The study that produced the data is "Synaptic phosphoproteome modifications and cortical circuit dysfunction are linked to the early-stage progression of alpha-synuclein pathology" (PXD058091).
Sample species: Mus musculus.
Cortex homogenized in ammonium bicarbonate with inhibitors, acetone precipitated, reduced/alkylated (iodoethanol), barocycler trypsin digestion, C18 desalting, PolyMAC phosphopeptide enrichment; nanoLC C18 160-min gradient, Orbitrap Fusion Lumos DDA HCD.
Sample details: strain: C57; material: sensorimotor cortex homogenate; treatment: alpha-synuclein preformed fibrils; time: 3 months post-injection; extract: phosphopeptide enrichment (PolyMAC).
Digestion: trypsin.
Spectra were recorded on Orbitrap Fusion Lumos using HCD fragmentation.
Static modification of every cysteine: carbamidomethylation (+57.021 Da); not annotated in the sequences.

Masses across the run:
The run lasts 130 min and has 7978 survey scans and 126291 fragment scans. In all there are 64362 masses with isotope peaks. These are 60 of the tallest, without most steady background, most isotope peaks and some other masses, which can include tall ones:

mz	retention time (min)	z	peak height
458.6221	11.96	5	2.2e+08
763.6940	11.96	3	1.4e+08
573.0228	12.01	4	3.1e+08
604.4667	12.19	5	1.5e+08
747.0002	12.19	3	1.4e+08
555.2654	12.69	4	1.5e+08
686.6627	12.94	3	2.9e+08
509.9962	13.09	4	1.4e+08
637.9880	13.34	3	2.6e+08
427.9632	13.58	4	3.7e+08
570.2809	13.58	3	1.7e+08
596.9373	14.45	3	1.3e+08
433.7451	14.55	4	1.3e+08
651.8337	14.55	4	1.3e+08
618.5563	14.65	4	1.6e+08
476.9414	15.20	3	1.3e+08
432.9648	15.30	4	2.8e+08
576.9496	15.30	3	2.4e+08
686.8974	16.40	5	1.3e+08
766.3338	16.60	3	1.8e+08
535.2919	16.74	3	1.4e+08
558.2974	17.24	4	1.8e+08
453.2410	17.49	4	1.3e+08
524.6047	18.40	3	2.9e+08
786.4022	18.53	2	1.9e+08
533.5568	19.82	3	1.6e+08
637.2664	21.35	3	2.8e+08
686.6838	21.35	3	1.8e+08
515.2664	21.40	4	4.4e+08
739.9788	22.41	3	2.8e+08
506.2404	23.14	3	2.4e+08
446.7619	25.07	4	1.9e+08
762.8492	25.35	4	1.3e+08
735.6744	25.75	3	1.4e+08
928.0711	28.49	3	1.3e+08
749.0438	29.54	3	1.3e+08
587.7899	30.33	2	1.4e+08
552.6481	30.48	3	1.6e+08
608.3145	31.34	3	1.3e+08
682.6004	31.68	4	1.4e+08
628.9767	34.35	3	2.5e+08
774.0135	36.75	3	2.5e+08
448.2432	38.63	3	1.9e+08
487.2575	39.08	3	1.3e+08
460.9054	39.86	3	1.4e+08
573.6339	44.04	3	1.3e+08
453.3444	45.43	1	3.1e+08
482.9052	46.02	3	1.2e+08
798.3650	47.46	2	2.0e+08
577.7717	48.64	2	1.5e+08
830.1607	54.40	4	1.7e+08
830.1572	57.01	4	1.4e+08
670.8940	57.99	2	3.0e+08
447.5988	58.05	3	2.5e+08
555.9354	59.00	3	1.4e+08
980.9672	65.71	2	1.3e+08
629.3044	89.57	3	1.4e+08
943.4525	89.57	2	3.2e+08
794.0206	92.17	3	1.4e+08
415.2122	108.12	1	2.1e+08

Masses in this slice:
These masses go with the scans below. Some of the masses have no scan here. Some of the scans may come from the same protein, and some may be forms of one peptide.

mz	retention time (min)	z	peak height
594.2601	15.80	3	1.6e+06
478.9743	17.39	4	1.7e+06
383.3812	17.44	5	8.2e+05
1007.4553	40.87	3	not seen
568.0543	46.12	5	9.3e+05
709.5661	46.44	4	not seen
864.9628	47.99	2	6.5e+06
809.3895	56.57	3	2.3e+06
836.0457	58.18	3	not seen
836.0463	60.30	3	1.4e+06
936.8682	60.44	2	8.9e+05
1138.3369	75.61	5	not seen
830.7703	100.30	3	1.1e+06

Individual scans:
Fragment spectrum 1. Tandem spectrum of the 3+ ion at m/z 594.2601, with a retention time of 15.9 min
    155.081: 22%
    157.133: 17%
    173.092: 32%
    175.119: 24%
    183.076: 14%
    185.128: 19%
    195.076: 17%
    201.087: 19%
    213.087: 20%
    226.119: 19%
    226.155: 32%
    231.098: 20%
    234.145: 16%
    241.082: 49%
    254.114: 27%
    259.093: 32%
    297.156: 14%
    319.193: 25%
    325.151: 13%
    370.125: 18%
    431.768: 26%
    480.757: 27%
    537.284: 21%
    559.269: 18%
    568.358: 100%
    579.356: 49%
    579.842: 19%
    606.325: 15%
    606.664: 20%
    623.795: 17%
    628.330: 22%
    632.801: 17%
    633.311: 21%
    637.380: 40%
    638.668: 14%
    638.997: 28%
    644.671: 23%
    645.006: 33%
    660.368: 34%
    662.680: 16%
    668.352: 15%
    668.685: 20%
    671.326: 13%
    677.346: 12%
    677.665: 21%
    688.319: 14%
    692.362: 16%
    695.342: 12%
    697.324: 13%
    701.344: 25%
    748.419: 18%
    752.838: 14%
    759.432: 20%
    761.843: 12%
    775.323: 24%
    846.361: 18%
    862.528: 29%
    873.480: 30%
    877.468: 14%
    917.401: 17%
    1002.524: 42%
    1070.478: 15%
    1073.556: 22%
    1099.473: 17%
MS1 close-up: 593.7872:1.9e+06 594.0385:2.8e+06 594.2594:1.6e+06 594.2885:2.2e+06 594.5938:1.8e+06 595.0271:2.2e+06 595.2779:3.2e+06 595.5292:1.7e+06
Annotated peaks:
- 234.15: y2
- 748.42: y7
- 877.47: y8
- 632.80: y11^2+
- 697.32: y12^2+
- 761.84: y13^2+
- 259.09: b2
- 660.37: y6-NH3
- 559.27: y10-H2O^2+
- 623.80: y11-H2O^2+
- 688.32: y12-H2O^2+
- 752.84: y13-H2O^2+
- 241.08: b2-H2O
- 370.13: b3-H2O
- 231.10: a2
Top hit: EEEEEEEEASKEVSK
How sure: 90%
From: Alpha-internexin (Ina, P46660)

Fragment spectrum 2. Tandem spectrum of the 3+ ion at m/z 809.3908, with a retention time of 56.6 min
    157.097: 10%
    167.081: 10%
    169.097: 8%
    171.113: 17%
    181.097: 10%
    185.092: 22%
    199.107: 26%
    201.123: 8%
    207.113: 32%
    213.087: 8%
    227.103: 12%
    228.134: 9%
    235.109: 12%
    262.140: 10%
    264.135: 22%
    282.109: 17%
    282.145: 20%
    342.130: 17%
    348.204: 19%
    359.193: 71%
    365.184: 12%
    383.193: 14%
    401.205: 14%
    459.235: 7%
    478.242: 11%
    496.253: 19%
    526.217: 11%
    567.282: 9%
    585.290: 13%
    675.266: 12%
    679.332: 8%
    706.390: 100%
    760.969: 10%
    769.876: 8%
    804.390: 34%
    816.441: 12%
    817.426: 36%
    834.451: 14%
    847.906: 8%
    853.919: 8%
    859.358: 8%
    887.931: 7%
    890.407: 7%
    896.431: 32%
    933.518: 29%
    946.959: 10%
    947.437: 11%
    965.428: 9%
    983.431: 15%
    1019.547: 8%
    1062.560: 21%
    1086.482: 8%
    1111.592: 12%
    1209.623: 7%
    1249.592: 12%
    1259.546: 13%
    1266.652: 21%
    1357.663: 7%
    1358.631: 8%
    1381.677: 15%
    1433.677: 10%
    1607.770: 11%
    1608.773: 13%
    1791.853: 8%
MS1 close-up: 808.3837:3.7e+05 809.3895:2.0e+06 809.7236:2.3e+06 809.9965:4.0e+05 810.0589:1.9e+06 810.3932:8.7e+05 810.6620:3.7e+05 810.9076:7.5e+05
Annotated peaks:
- 262.14: y2
- 359.19: y3
- 496.25: y4
- 706.39: y6
- 834.45: y7
- 933.52: y8
- 1062.56: y9
- 1209.62: y10
- 1266.65: y11
- 1381.68: y12
- 1607.77: y14
- 804.39: y14^2+
- 847.91: y15^2+
- 1791.85: y16
- 896.43: y16^2+
- 946.96: y17^2+
- 235.11: b2
- 478.24: y4-H2O
- 816.44: y7-H2O
- 817.43: y7-NH3
- 207.11: a2
- 157.10: int PS-CO
- 167.08: int PS-H2O
- 169.10: int AP
- 171.11: int PT-CO
- 181.10: int PT-H2O
- 185.09: int PS
- 199.11: int PT
- 213.09: int PD
- 227.10: int PE
- 228.13: int VQ
- 264.14: int PSP-H2O
- 282.15: int PSP
- 342.13: int PED
- 348.20: int PLH
- 383.19: int TPSP
- 401.21: int PTTT
- 526.22: int PSPED
- 585.29: int PTTTPS
- 675.27: int PEDGFE
- 1608.77: y14 iso1
Top hit: YAPTTTPSPEDGFEVQPLHPDK
How sure: 99%
From: Sodium- and chloride-dependent glycine transporter 1 (Slc6a9, P28571)

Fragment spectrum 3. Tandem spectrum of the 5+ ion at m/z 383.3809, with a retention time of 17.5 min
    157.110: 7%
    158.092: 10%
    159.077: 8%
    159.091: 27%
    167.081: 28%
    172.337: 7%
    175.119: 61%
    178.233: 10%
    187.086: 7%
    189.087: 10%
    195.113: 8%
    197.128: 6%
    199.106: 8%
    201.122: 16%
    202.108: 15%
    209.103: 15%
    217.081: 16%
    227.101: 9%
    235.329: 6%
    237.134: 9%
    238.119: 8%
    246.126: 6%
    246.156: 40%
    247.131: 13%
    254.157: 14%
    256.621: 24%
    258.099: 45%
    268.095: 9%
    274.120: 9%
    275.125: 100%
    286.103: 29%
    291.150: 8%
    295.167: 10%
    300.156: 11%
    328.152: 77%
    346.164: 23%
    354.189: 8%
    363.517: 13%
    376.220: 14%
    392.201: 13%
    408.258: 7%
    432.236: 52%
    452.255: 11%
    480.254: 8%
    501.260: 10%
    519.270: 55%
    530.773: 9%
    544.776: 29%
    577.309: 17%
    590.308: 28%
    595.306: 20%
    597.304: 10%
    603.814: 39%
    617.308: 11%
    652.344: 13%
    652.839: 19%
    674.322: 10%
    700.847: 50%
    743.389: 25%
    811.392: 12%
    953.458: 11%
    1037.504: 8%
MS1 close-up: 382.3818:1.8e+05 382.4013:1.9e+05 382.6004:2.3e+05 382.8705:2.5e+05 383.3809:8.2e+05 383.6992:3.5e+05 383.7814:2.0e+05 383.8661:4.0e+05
Annotated peaks:
- 175.12: y1
- 246.16: y2
- 432.24: y3
- 519.27: y4
- 590.31: y5
- 953.46: y8
- 603.81: y10^2+
- 652.34: y11^2+
- 275.13: b2
- 346.16: b3
- 157.11: y1-H2O
- 158.09: y1-NH3
- 501.26: y4-H2O
- 595.31: y10-NH3^2+
- 328.15: b3-H2O
- 256.62: b5-H3PO4^2+
- 480.25: b9-H3PO4^2+
- 544.78: b10-H3PO4^2+
- 247.13: a2
- 159.08: int AS
- 195.11: int PP
- 209.10: int HA
- 227.10: int PE
- 246.13: int SW-CO
- 274.12: int SW
- 577.31: int PPRPE
- 159.09: immonium W
Top hit: HHAPS[Phospho]PPRPEHASWAR
How sure: 99%
From: FHF complex subunit HOOK-interacting protein 1B (Fhip1b, Q3U2I3)

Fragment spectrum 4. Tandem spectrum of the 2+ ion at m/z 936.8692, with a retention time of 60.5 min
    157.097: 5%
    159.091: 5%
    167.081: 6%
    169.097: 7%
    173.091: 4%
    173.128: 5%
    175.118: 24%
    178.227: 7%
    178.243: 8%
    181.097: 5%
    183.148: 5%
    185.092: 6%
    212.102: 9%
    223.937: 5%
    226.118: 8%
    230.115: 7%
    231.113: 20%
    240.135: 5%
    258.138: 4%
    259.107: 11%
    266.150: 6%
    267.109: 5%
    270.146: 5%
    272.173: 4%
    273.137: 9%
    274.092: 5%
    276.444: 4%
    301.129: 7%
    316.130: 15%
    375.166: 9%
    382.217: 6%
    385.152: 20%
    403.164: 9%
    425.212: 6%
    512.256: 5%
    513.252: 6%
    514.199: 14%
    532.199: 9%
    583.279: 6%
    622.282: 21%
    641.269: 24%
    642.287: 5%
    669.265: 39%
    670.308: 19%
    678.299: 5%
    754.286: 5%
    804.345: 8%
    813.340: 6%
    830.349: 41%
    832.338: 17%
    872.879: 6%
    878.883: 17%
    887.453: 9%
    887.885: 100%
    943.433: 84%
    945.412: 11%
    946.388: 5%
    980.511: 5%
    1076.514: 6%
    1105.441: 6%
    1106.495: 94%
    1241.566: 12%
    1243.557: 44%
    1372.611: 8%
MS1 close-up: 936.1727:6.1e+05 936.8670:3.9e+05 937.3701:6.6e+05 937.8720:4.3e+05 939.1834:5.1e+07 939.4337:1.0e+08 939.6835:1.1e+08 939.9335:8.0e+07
Annotated peaks:
- 175.12: y1
- 425.21: y3
- 512.26: y4
- 583.28: y5
- 670.31: y6
- 830.35: y7
- 943.43: y8
- 1106.50: y9
- 1243.56: y10
- 622.28: y10^2+
- 1372.61: y11
- 678.30: y11-NH3^2+
- 259.11: b2-H3PO4
- 316.13: b3-H3PO4
- 403.16: b4-H3PO4
- 532.20: b5-H3PO4
- 669.27: b6-H3PO4
- 832.34: b7-H3PO4
- 945.41: b8-H3PO4
- 1105.44: b9-H3PO4
- 887.89: precursor-H3PO4^2+
- 267.11: int EH
- 273.14: int HY-CO
- 301.13: int HY
Top hit: [Acetyl]-S[Phospho]FGSEHYLCSASSYR
How sure: 98%
From: Alpha-internexin (Ina, P46660)

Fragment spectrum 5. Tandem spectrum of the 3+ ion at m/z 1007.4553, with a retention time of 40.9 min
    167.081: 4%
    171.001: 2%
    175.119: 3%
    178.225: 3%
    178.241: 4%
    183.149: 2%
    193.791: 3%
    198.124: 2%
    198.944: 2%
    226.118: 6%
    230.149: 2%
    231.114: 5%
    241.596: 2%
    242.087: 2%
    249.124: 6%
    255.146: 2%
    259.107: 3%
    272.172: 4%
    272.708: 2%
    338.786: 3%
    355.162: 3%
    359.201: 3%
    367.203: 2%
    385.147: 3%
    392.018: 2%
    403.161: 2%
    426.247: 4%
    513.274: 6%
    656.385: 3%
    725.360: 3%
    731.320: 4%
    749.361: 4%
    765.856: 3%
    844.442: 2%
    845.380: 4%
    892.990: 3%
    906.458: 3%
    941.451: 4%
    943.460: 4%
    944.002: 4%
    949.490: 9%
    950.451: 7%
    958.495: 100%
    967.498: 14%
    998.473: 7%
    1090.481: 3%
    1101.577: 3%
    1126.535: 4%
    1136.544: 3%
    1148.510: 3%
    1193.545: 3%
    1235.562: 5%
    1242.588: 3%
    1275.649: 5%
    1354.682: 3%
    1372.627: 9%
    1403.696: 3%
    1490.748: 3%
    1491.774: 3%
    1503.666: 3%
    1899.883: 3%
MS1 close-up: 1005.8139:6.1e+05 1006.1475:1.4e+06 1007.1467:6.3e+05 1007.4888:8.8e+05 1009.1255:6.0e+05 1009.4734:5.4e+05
Annotated peaks:
- 906.46: y7
- 1235.56: y10
- 1372.63: y11
- 1503.67: y12
- 845.38: y13^2+
- 1899.88: y15
- 950.45: y15^2+
- 1193.55: y19^2+
- 941.45: y15-H2O^2+
- 259.11: b2-H2O
- 403.16: b4-H2O
- 249.12: a2
Top hit: EFGSVDDENKPIWMHAEEREECKGK
How sure: 90%
From: Kinesin light chain 1 (Klc1, O88447)

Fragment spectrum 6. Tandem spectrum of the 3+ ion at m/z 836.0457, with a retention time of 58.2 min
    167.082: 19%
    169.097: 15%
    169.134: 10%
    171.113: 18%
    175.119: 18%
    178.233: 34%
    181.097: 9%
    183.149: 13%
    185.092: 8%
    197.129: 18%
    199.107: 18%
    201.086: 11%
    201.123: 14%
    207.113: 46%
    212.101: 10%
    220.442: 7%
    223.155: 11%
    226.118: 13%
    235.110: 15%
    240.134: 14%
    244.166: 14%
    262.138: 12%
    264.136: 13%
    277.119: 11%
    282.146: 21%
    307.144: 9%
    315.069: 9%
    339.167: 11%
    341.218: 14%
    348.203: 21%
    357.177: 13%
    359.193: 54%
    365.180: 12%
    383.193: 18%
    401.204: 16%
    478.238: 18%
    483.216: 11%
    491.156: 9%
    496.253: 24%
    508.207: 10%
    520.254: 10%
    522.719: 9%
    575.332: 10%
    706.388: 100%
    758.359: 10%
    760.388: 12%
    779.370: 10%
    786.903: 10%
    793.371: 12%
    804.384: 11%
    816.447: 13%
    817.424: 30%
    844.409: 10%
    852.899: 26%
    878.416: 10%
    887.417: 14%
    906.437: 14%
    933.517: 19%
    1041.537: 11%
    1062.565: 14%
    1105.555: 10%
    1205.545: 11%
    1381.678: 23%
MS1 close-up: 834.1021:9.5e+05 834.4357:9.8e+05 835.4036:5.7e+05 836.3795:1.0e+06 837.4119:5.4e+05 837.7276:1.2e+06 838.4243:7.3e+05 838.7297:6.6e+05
Compared with scan 2, the neutral mass is about 79.96 Da heavier. The peaks in common include that scan's y2, y3, y4, y6, y8, y9, y12 and y14^2+.
Annotated peaks:
- 262.14: y2
- 359.19: y3
- 496.25: y4
- 706.39: y6
- 933.52: y8
- 1062.57: y9
- 1381.68: y12
- 804.38: y14^2+
- 235.11: b2
- 478.24: y4-H2O
- 816.45: y7-H2O
- 817.42: y7-NH3
- 887.42: y16-H3PO4^2+
- 207.11: a2
- 339.17: int EVQ-H2O
- 348.20: int PLH
- 357.18: int EVQ
- 401.20: int PTTT
- 491.16: int PS[Phospho]PE
Top hit: YAPTTTPS[Phospho]PEDGFEVQPLHPDK
How sure: 75%
Other candidates: YAPTTT[Phospho]PSPEDGFEVQPLHPDK 10%; another sequence or form 15%
From: Sodium- and chloride-dependent glycine transporter 1 (Slc6a9, P28571)

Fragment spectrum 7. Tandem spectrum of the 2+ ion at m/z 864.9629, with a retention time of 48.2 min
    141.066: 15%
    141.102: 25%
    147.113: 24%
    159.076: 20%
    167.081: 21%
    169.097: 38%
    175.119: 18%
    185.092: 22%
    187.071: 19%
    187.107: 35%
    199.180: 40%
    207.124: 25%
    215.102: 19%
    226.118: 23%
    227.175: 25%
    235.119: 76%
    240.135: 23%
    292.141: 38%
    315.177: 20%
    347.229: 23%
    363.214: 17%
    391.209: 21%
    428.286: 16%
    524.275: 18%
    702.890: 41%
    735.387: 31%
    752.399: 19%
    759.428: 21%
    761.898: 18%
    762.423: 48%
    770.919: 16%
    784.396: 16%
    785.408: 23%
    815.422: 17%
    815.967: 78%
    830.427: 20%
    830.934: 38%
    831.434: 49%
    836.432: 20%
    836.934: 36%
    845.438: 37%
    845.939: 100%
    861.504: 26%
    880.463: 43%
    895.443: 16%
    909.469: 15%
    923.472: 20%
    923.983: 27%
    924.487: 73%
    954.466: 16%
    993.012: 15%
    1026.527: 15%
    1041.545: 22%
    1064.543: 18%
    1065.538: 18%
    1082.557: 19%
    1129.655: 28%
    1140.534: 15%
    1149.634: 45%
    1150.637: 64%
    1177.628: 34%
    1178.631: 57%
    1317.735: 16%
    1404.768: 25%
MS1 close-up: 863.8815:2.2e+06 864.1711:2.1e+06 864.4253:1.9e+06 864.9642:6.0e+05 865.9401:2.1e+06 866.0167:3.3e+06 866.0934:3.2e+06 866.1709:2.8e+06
Annotated peaks:
- 147.11: y1
- 347.23: y3
- 861.50: y9
- 227.18: b2
- 1129.66: y12-H3PO4
- 1317.74: y14-H3PO4
- 1404.77: y15-H3PO4
- 702.89: y15-H3PO4^2+
- 759.43: y16-H3PO4^2+
- 199.18: a2
- 815.97: precursor-H3PO4^2+
Top hit: ILSSTAS[Phospho]KVSSAGLSLK
How sure: 75%
Other candidates: ILSST[Phospho]ASKVSSAGLSLK 10%; ILSS[Phospho]TASKVSSAGLSLK 10%
From: Alpha-internexin (Ina, P46660)

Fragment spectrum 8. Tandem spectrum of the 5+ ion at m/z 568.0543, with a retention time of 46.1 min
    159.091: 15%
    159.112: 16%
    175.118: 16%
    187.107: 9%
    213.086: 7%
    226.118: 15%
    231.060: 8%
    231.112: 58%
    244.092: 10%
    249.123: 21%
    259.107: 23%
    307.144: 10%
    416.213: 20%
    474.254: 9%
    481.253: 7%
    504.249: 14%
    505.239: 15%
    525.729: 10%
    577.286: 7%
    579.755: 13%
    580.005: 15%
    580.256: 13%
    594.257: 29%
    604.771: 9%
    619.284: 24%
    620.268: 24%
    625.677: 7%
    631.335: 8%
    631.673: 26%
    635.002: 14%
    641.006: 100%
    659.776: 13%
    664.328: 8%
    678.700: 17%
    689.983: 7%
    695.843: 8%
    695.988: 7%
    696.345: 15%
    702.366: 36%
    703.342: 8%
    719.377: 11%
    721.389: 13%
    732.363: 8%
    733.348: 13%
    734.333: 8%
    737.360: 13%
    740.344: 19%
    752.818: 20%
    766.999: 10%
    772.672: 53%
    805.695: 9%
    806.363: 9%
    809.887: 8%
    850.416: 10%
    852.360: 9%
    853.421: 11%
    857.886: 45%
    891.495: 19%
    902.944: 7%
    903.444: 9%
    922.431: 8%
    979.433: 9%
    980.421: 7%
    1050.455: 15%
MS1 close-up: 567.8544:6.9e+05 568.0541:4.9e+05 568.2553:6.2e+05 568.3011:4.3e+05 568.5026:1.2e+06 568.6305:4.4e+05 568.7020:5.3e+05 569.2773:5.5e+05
Annotated peaks:
- 307.14: y2
- 1050.46: y8
- 525.73: y8^2+
- 594.26: y9^2+
- 659.78: y10^2+
- 752.82: y11^2+
- 857.89: y13^2+
- 695.99: y16^3+
- 734.33: y17^3+
- 772.67: y18^3+
- 805.70: y19^3+
- 259.11: b2-H2O
- 249.12: a2
- 159.09: immonium W
Top hit: EFGSVDDENKPIWMHAEEREECK with an M+1 precursor
How sure: 95%
Other candidates: EFGSVDDEN[Deamidated]KPIWMHAEEREECK 5%
From: Kinesin light chain 1 (Klc1, O88447)

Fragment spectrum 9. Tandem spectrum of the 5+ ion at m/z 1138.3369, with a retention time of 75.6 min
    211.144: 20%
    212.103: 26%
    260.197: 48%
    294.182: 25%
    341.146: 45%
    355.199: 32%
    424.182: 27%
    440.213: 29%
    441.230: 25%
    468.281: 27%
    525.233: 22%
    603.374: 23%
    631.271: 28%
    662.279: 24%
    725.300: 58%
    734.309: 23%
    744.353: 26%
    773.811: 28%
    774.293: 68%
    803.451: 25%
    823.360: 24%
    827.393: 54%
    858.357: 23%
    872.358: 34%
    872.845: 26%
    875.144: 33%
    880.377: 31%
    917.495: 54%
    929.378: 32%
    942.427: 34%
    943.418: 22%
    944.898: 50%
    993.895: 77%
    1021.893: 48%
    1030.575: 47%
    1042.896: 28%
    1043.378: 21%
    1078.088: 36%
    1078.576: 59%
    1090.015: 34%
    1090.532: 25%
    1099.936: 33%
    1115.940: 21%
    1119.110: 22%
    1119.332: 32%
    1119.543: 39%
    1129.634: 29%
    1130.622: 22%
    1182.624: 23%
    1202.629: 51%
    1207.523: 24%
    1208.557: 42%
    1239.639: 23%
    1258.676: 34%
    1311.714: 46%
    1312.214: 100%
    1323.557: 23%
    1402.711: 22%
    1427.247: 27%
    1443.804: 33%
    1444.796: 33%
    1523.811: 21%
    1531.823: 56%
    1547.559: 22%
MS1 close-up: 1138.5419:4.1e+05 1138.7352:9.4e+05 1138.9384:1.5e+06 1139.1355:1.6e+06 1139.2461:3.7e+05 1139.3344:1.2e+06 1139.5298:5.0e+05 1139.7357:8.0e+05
Annotated peaks: none made
Top hit: no reliable match

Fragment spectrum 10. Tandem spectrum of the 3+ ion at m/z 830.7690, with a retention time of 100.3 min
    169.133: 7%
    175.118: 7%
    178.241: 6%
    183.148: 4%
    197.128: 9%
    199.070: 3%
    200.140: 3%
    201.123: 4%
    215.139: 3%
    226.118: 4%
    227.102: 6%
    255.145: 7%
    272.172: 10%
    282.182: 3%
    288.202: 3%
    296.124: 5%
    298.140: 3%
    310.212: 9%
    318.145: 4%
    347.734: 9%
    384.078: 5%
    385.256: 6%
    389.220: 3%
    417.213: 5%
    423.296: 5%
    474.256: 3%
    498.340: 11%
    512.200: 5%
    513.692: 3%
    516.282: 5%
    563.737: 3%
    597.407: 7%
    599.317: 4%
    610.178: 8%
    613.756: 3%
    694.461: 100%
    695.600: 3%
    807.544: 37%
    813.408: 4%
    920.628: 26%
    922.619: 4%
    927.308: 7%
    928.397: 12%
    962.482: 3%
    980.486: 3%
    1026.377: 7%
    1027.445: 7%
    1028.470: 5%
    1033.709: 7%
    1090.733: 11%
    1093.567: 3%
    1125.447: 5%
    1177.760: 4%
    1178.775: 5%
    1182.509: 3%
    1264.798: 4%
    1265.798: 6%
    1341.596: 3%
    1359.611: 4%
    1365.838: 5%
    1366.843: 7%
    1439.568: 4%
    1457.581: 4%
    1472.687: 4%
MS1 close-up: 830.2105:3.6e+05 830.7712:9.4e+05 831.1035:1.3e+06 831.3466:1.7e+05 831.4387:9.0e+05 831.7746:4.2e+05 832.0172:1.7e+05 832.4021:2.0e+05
Annotated peaks:
- 175.12: y1
- 272.17: y2
- 385.26: y3
- 498.34: y4
- 597.41: y5
- 694.46: y6
- 347.73: y6^2+
- 807.54: y7
- 920.63: y8
- 1033.71: y9
- 1090.73: y10
- 1177.76: y11
- 1264.80: y12
- 1365.84: y13
- 384.08: b3
- 610.18: b5
- 927.31: b8
- 1026.38: b9
- 1125.45: b10
- 1457.58: b14
- 255.15: y2-NH3
- 199.07: b2-H2O
- 512.20: b5-H3PO4
- 928.40: b9-H3PO4
- 1359.61: b14-H3PO4
- 1439.57: b14-H2O
- 1472.69: b15-H3PO4
- 169.13: int PV-CO
- 197.13: int PV
- 201.12: int VT
- 227.10: int PE
- 310.21: int LPV
- 318.15: int PGY
- 417.21: int PGYV
- 423.30: int LLPV
- 516.28: int PGYVV
- 1265.80: y12 iso1
- 1366.84: y13 iso1
Top hit: SES[Phospho]PEPGYVVTSSGLLLPVLLPR
How sure: 50%
Other candidates: S[Phospho]ESPEPGYVVTSSGLLLPVLLPR 45%
From: Alsin (Als2, Q920R0)

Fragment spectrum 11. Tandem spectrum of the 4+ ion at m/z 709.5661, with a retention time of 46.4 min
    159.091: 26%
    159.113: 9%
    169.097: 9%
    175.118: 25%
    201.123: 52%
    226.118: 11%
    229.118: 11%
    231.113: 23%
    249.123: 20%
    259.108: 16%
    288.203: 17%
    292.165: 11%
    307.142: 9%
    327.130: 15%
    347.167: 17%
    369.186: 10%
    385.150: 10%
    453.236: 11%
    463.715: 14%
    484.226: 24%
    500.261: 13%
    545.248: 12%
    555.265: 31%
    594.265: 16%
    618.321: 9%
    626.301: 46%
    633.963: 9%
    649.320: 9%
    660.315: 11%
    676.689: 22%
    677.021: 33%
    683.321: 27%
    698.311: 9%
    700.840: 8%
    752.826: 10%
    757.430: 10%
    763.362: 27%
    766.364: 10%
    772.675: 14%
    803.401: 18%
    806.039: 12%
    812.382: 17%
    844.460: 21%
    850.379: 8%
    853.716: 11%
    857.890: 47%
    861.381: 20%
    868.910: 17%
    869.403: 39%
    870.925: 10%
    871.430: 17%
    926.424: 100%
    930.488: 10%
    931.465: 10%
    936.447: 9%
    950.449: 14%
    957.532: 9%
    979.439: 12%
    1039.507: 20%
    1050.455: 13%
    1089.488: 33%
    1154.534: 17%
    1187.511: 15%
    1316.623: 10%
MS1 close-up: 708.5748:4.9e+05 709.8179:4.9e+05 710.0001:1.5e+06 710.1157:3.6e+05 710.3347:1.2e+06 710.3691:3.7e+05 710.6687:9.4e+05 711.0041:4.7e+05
Compared with scan 5, the neutral mass is about 185.11 Da lighter. Shifted by that mass, divided by the ion's charge: that scan's y10 to 1050.46 (y8 here), y11 to 1187.51 (y9 here), y13^2+ to 752.83 (y11^2+ here), y15^2+ to 857.89 (y13^2+ here).
Annotated peaks:
- 307.14: y2
- 850.38: y6
- 1050.46: y8
- 1187.51: y9
- 594.27: y9^2+
- 752.83: y11^2+
- 857.89: y13^2+
- 772.68: y18^3+
- 853.72: y21^3+
- 259.11: b2-H2O
- 249.12: a2
- 159.09: immonium W
Top hit: EFGSVDDENKPIWMHAEEREECK
How sure: 90%
From: Kinesin light chain 1 (Klc1, O88447)
Likely also present: DLYKENPNDLGGWAAHGDR/3 at m/z 710.00, with y1 175.12, b2 229.12, y3 347.17, y4 484.23, y5 555.27, y6 626.30, b5 649.32, b6 763.36, y7 812.38, y8 869.40, y9 926.42, y10 1039.51, b9 1089.49, y11 1154.53, b12 1316.62

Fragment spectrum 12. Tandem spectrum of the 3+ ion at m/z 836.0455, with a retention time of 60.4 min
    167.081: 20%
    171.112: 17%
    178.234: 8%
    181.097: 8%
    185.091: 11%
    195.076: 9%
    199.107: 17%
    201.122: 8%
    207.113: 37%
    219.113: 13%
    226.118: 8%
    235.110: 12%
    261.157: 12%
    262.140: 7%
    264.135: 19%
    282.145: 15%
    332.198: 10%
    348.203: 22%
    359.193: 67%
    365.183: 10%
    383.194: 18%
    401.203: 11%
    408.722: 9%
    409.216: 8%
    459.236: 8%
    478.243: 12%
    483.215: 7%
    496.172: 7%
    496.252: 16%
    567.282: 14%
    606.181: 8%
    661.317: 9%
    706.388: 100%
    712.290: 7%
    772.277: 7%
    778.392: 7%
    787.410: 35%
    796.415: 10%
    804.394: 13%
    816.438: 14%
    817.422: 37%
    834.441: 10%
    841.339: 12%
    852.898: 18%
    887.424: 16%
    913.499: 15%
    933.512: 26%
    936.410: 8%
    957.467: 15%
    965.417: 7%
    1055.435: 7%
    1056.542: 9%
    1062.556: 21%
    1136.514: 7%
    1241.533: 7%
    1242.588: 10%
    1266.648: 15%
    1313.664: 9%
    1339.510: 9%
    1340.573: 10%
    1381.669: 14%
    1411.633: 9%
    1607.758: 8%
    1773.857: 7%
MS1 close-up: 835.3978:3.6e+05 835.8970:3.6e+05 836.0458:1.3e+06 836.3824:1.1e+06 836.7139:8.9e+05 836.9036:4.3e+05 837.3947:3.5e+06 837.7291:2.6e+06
Relative to scan 2, this peptide measures about 79.96 Da heavier. The peaks in common include that scan's y6, y7, y8, y9, y11, y12, y14 and y14^2+. Moved by the same mass, divided by the ion's charge: that scan's y16^2+ to 936.41.
Annotated peaks:
- 262.14: y2
- 359.19: y3
- 496.25: y4
- 706.39: y6
- 834.44: y7
- 933.51: y8
- 1062.56: y9
- 1266.65: y11
- 1381.67: y12
- 1607.76: y14
- 804.39: y14^2+
- 936.41: y16^2+
- 1136.51: y20^2+
- 235.11: b2
- 478.24: y4-H2O
- 816.44: y7-H2O
- 817.42: y7-NH3
- 408.72: y7-H2O^2+
- 409.22: y7-NH3^2+
- 1773.86: y16-H3PO4
- 887.42: y16-H3PO4^2+
- 207.11: a2
- 171.11: int PT-CO
- 181.10: int PT-H2O
- 199.11: int PT
- 226.12: int QP
- 348.20: int PLH
- 401.20: int PTTT
- 606.18: int PS[Phospho]PED
Top hit: YAPTTTPS[Phospho]PEDGFEVQPLHPDK
How sure: 99%
From: Sodium- and chloride-dependent glycine transporter 1 (Slc6a9, P28571)

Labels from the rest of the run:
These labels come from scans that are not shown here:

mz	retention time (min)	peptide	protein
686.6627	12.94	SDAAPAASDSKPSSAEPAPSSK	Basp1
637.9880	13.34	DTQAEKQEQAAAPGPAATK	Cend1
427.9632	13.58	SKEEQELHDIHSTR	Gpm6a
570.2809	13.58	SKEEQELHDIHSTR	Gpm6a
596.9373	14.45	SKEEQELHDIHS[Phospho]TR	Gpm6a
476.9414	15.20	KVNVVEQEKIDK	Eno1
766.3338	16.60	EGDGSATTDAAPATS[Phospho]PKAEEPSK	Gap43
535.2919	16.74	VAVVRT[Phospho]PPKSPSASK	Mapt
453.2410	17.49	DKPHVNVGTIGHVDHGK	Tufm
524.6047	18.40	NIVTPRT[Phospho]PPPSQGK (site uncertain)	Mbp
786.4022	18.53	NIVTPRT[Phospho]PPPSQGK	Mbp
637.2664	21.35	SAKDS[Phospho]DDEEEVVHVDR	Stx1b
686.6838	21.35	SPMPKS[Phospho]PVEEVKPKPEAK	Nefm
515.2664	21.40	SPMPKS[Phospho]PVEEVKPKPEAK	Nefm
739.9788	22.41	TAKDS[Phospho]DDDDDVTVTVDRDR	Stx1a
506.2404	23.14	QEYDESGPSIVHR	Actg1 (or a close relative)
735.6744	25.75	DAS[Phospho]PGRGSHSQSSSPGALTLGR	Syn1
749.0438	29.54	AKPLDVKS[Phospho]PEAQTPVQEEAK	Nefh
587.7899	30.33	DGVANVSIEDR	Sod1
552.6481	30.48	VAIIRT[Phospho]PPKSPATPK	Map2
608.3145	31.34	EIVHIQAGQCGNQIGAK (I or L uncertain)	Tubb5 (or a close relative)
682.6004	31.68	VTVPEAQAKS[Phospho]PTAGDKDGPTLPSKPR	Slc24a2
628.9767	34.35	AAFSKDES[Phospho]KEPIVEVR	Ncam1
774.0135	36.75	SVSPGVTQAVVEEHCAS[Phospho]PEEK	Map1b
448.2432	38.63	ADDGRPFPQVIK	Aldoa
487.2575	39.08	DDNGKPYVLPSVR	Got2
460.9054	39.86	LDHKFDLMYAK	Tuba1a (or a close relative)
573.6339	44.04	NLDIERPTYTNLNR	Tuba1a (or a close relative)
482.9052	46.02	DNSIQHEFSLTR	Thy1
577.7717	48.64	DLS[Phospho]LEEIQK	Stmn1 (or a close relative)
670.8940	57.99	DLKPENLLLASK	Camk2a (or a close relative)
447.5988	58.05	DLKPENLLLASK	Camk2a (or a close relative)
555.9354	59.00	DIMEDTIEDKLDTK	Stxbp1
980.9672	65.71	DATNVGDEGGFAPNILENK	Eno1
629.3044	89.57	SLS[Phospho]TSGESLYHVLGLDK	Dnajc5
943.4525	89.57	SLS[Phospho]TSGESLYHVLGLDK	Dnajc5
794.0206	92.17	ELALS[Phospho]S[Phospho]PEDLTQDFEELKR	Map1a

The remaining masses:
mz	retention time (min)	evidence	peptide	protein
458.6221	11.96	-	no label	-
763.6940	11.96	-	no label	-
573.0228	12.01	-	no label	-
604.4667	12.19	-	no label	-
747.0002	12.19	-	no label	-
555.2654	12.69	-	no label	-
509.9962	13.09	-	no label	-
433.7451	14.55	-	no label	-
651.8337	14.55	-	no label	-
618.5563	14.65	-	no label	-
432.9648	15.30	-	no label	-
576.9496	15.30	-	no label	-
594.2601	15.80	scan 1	EEEEEEEEASKEVSK	Ina
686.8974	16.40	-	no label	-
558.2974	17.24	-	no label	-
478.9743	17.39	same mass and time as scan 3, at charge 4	HHAPS[Phospho]PPRPEHASWAR	Fhip1b
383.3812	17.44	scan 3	HHAPS[Phospho]PPRPEHASWAR	Fhip1b
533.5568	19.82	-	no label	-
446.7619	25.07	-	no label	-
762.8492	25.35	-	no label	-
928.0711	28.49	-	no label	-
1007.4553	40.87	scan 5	EFGSVDDENKPIWMHAEEREECKGK	Klc1
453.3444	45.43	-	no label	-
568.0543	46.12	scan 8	EFGSVDDENKPIWMHAEEREECK with an M+1 precursor	Klc1
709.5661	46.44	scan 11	EFGSVDDENKPIWMHAEEREECK	Klc1
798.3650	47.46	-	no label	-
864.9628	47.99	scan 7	ILSSTAS[Phospho]KVSSAGLSLK (site uncertain)	Ina
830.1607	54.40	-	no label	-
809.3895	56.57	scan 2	YAPTTTPSPEDGFEVQPLHPDK	Slc6a9
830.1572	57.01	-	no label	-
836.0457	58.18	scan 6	YAPTTTPS[Phospho]PEDGFEVQPLHPDK (site uncertain)	Slc6a9
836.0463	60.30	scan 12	YAPTTTPS[Phospho]PEDGFEVQPLHPDK	Slc6a9
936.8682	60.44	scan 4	[Acetyl]-S[Phospho]FGSEHYLCSASSYR	Ina
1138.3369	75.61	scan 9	no label	-
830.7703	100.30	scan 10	SES[Phospho]PEPGYVVTSSGLLLPVLLPR (site uncertain)	Als2
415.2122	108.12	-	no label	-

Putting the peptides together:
- Scans 1, 4 and 7: 3 peptides of Alpha-internexin (Ina, P46660). These scans cover residues 2-16, 431-447 and 449-463 of its 501 residues.
- Scans 5, 8 and 11: 2 peptides of Kinesin light chain 1 (Klc1, O88447). These scans cover residues 414-438 of its 541 residues.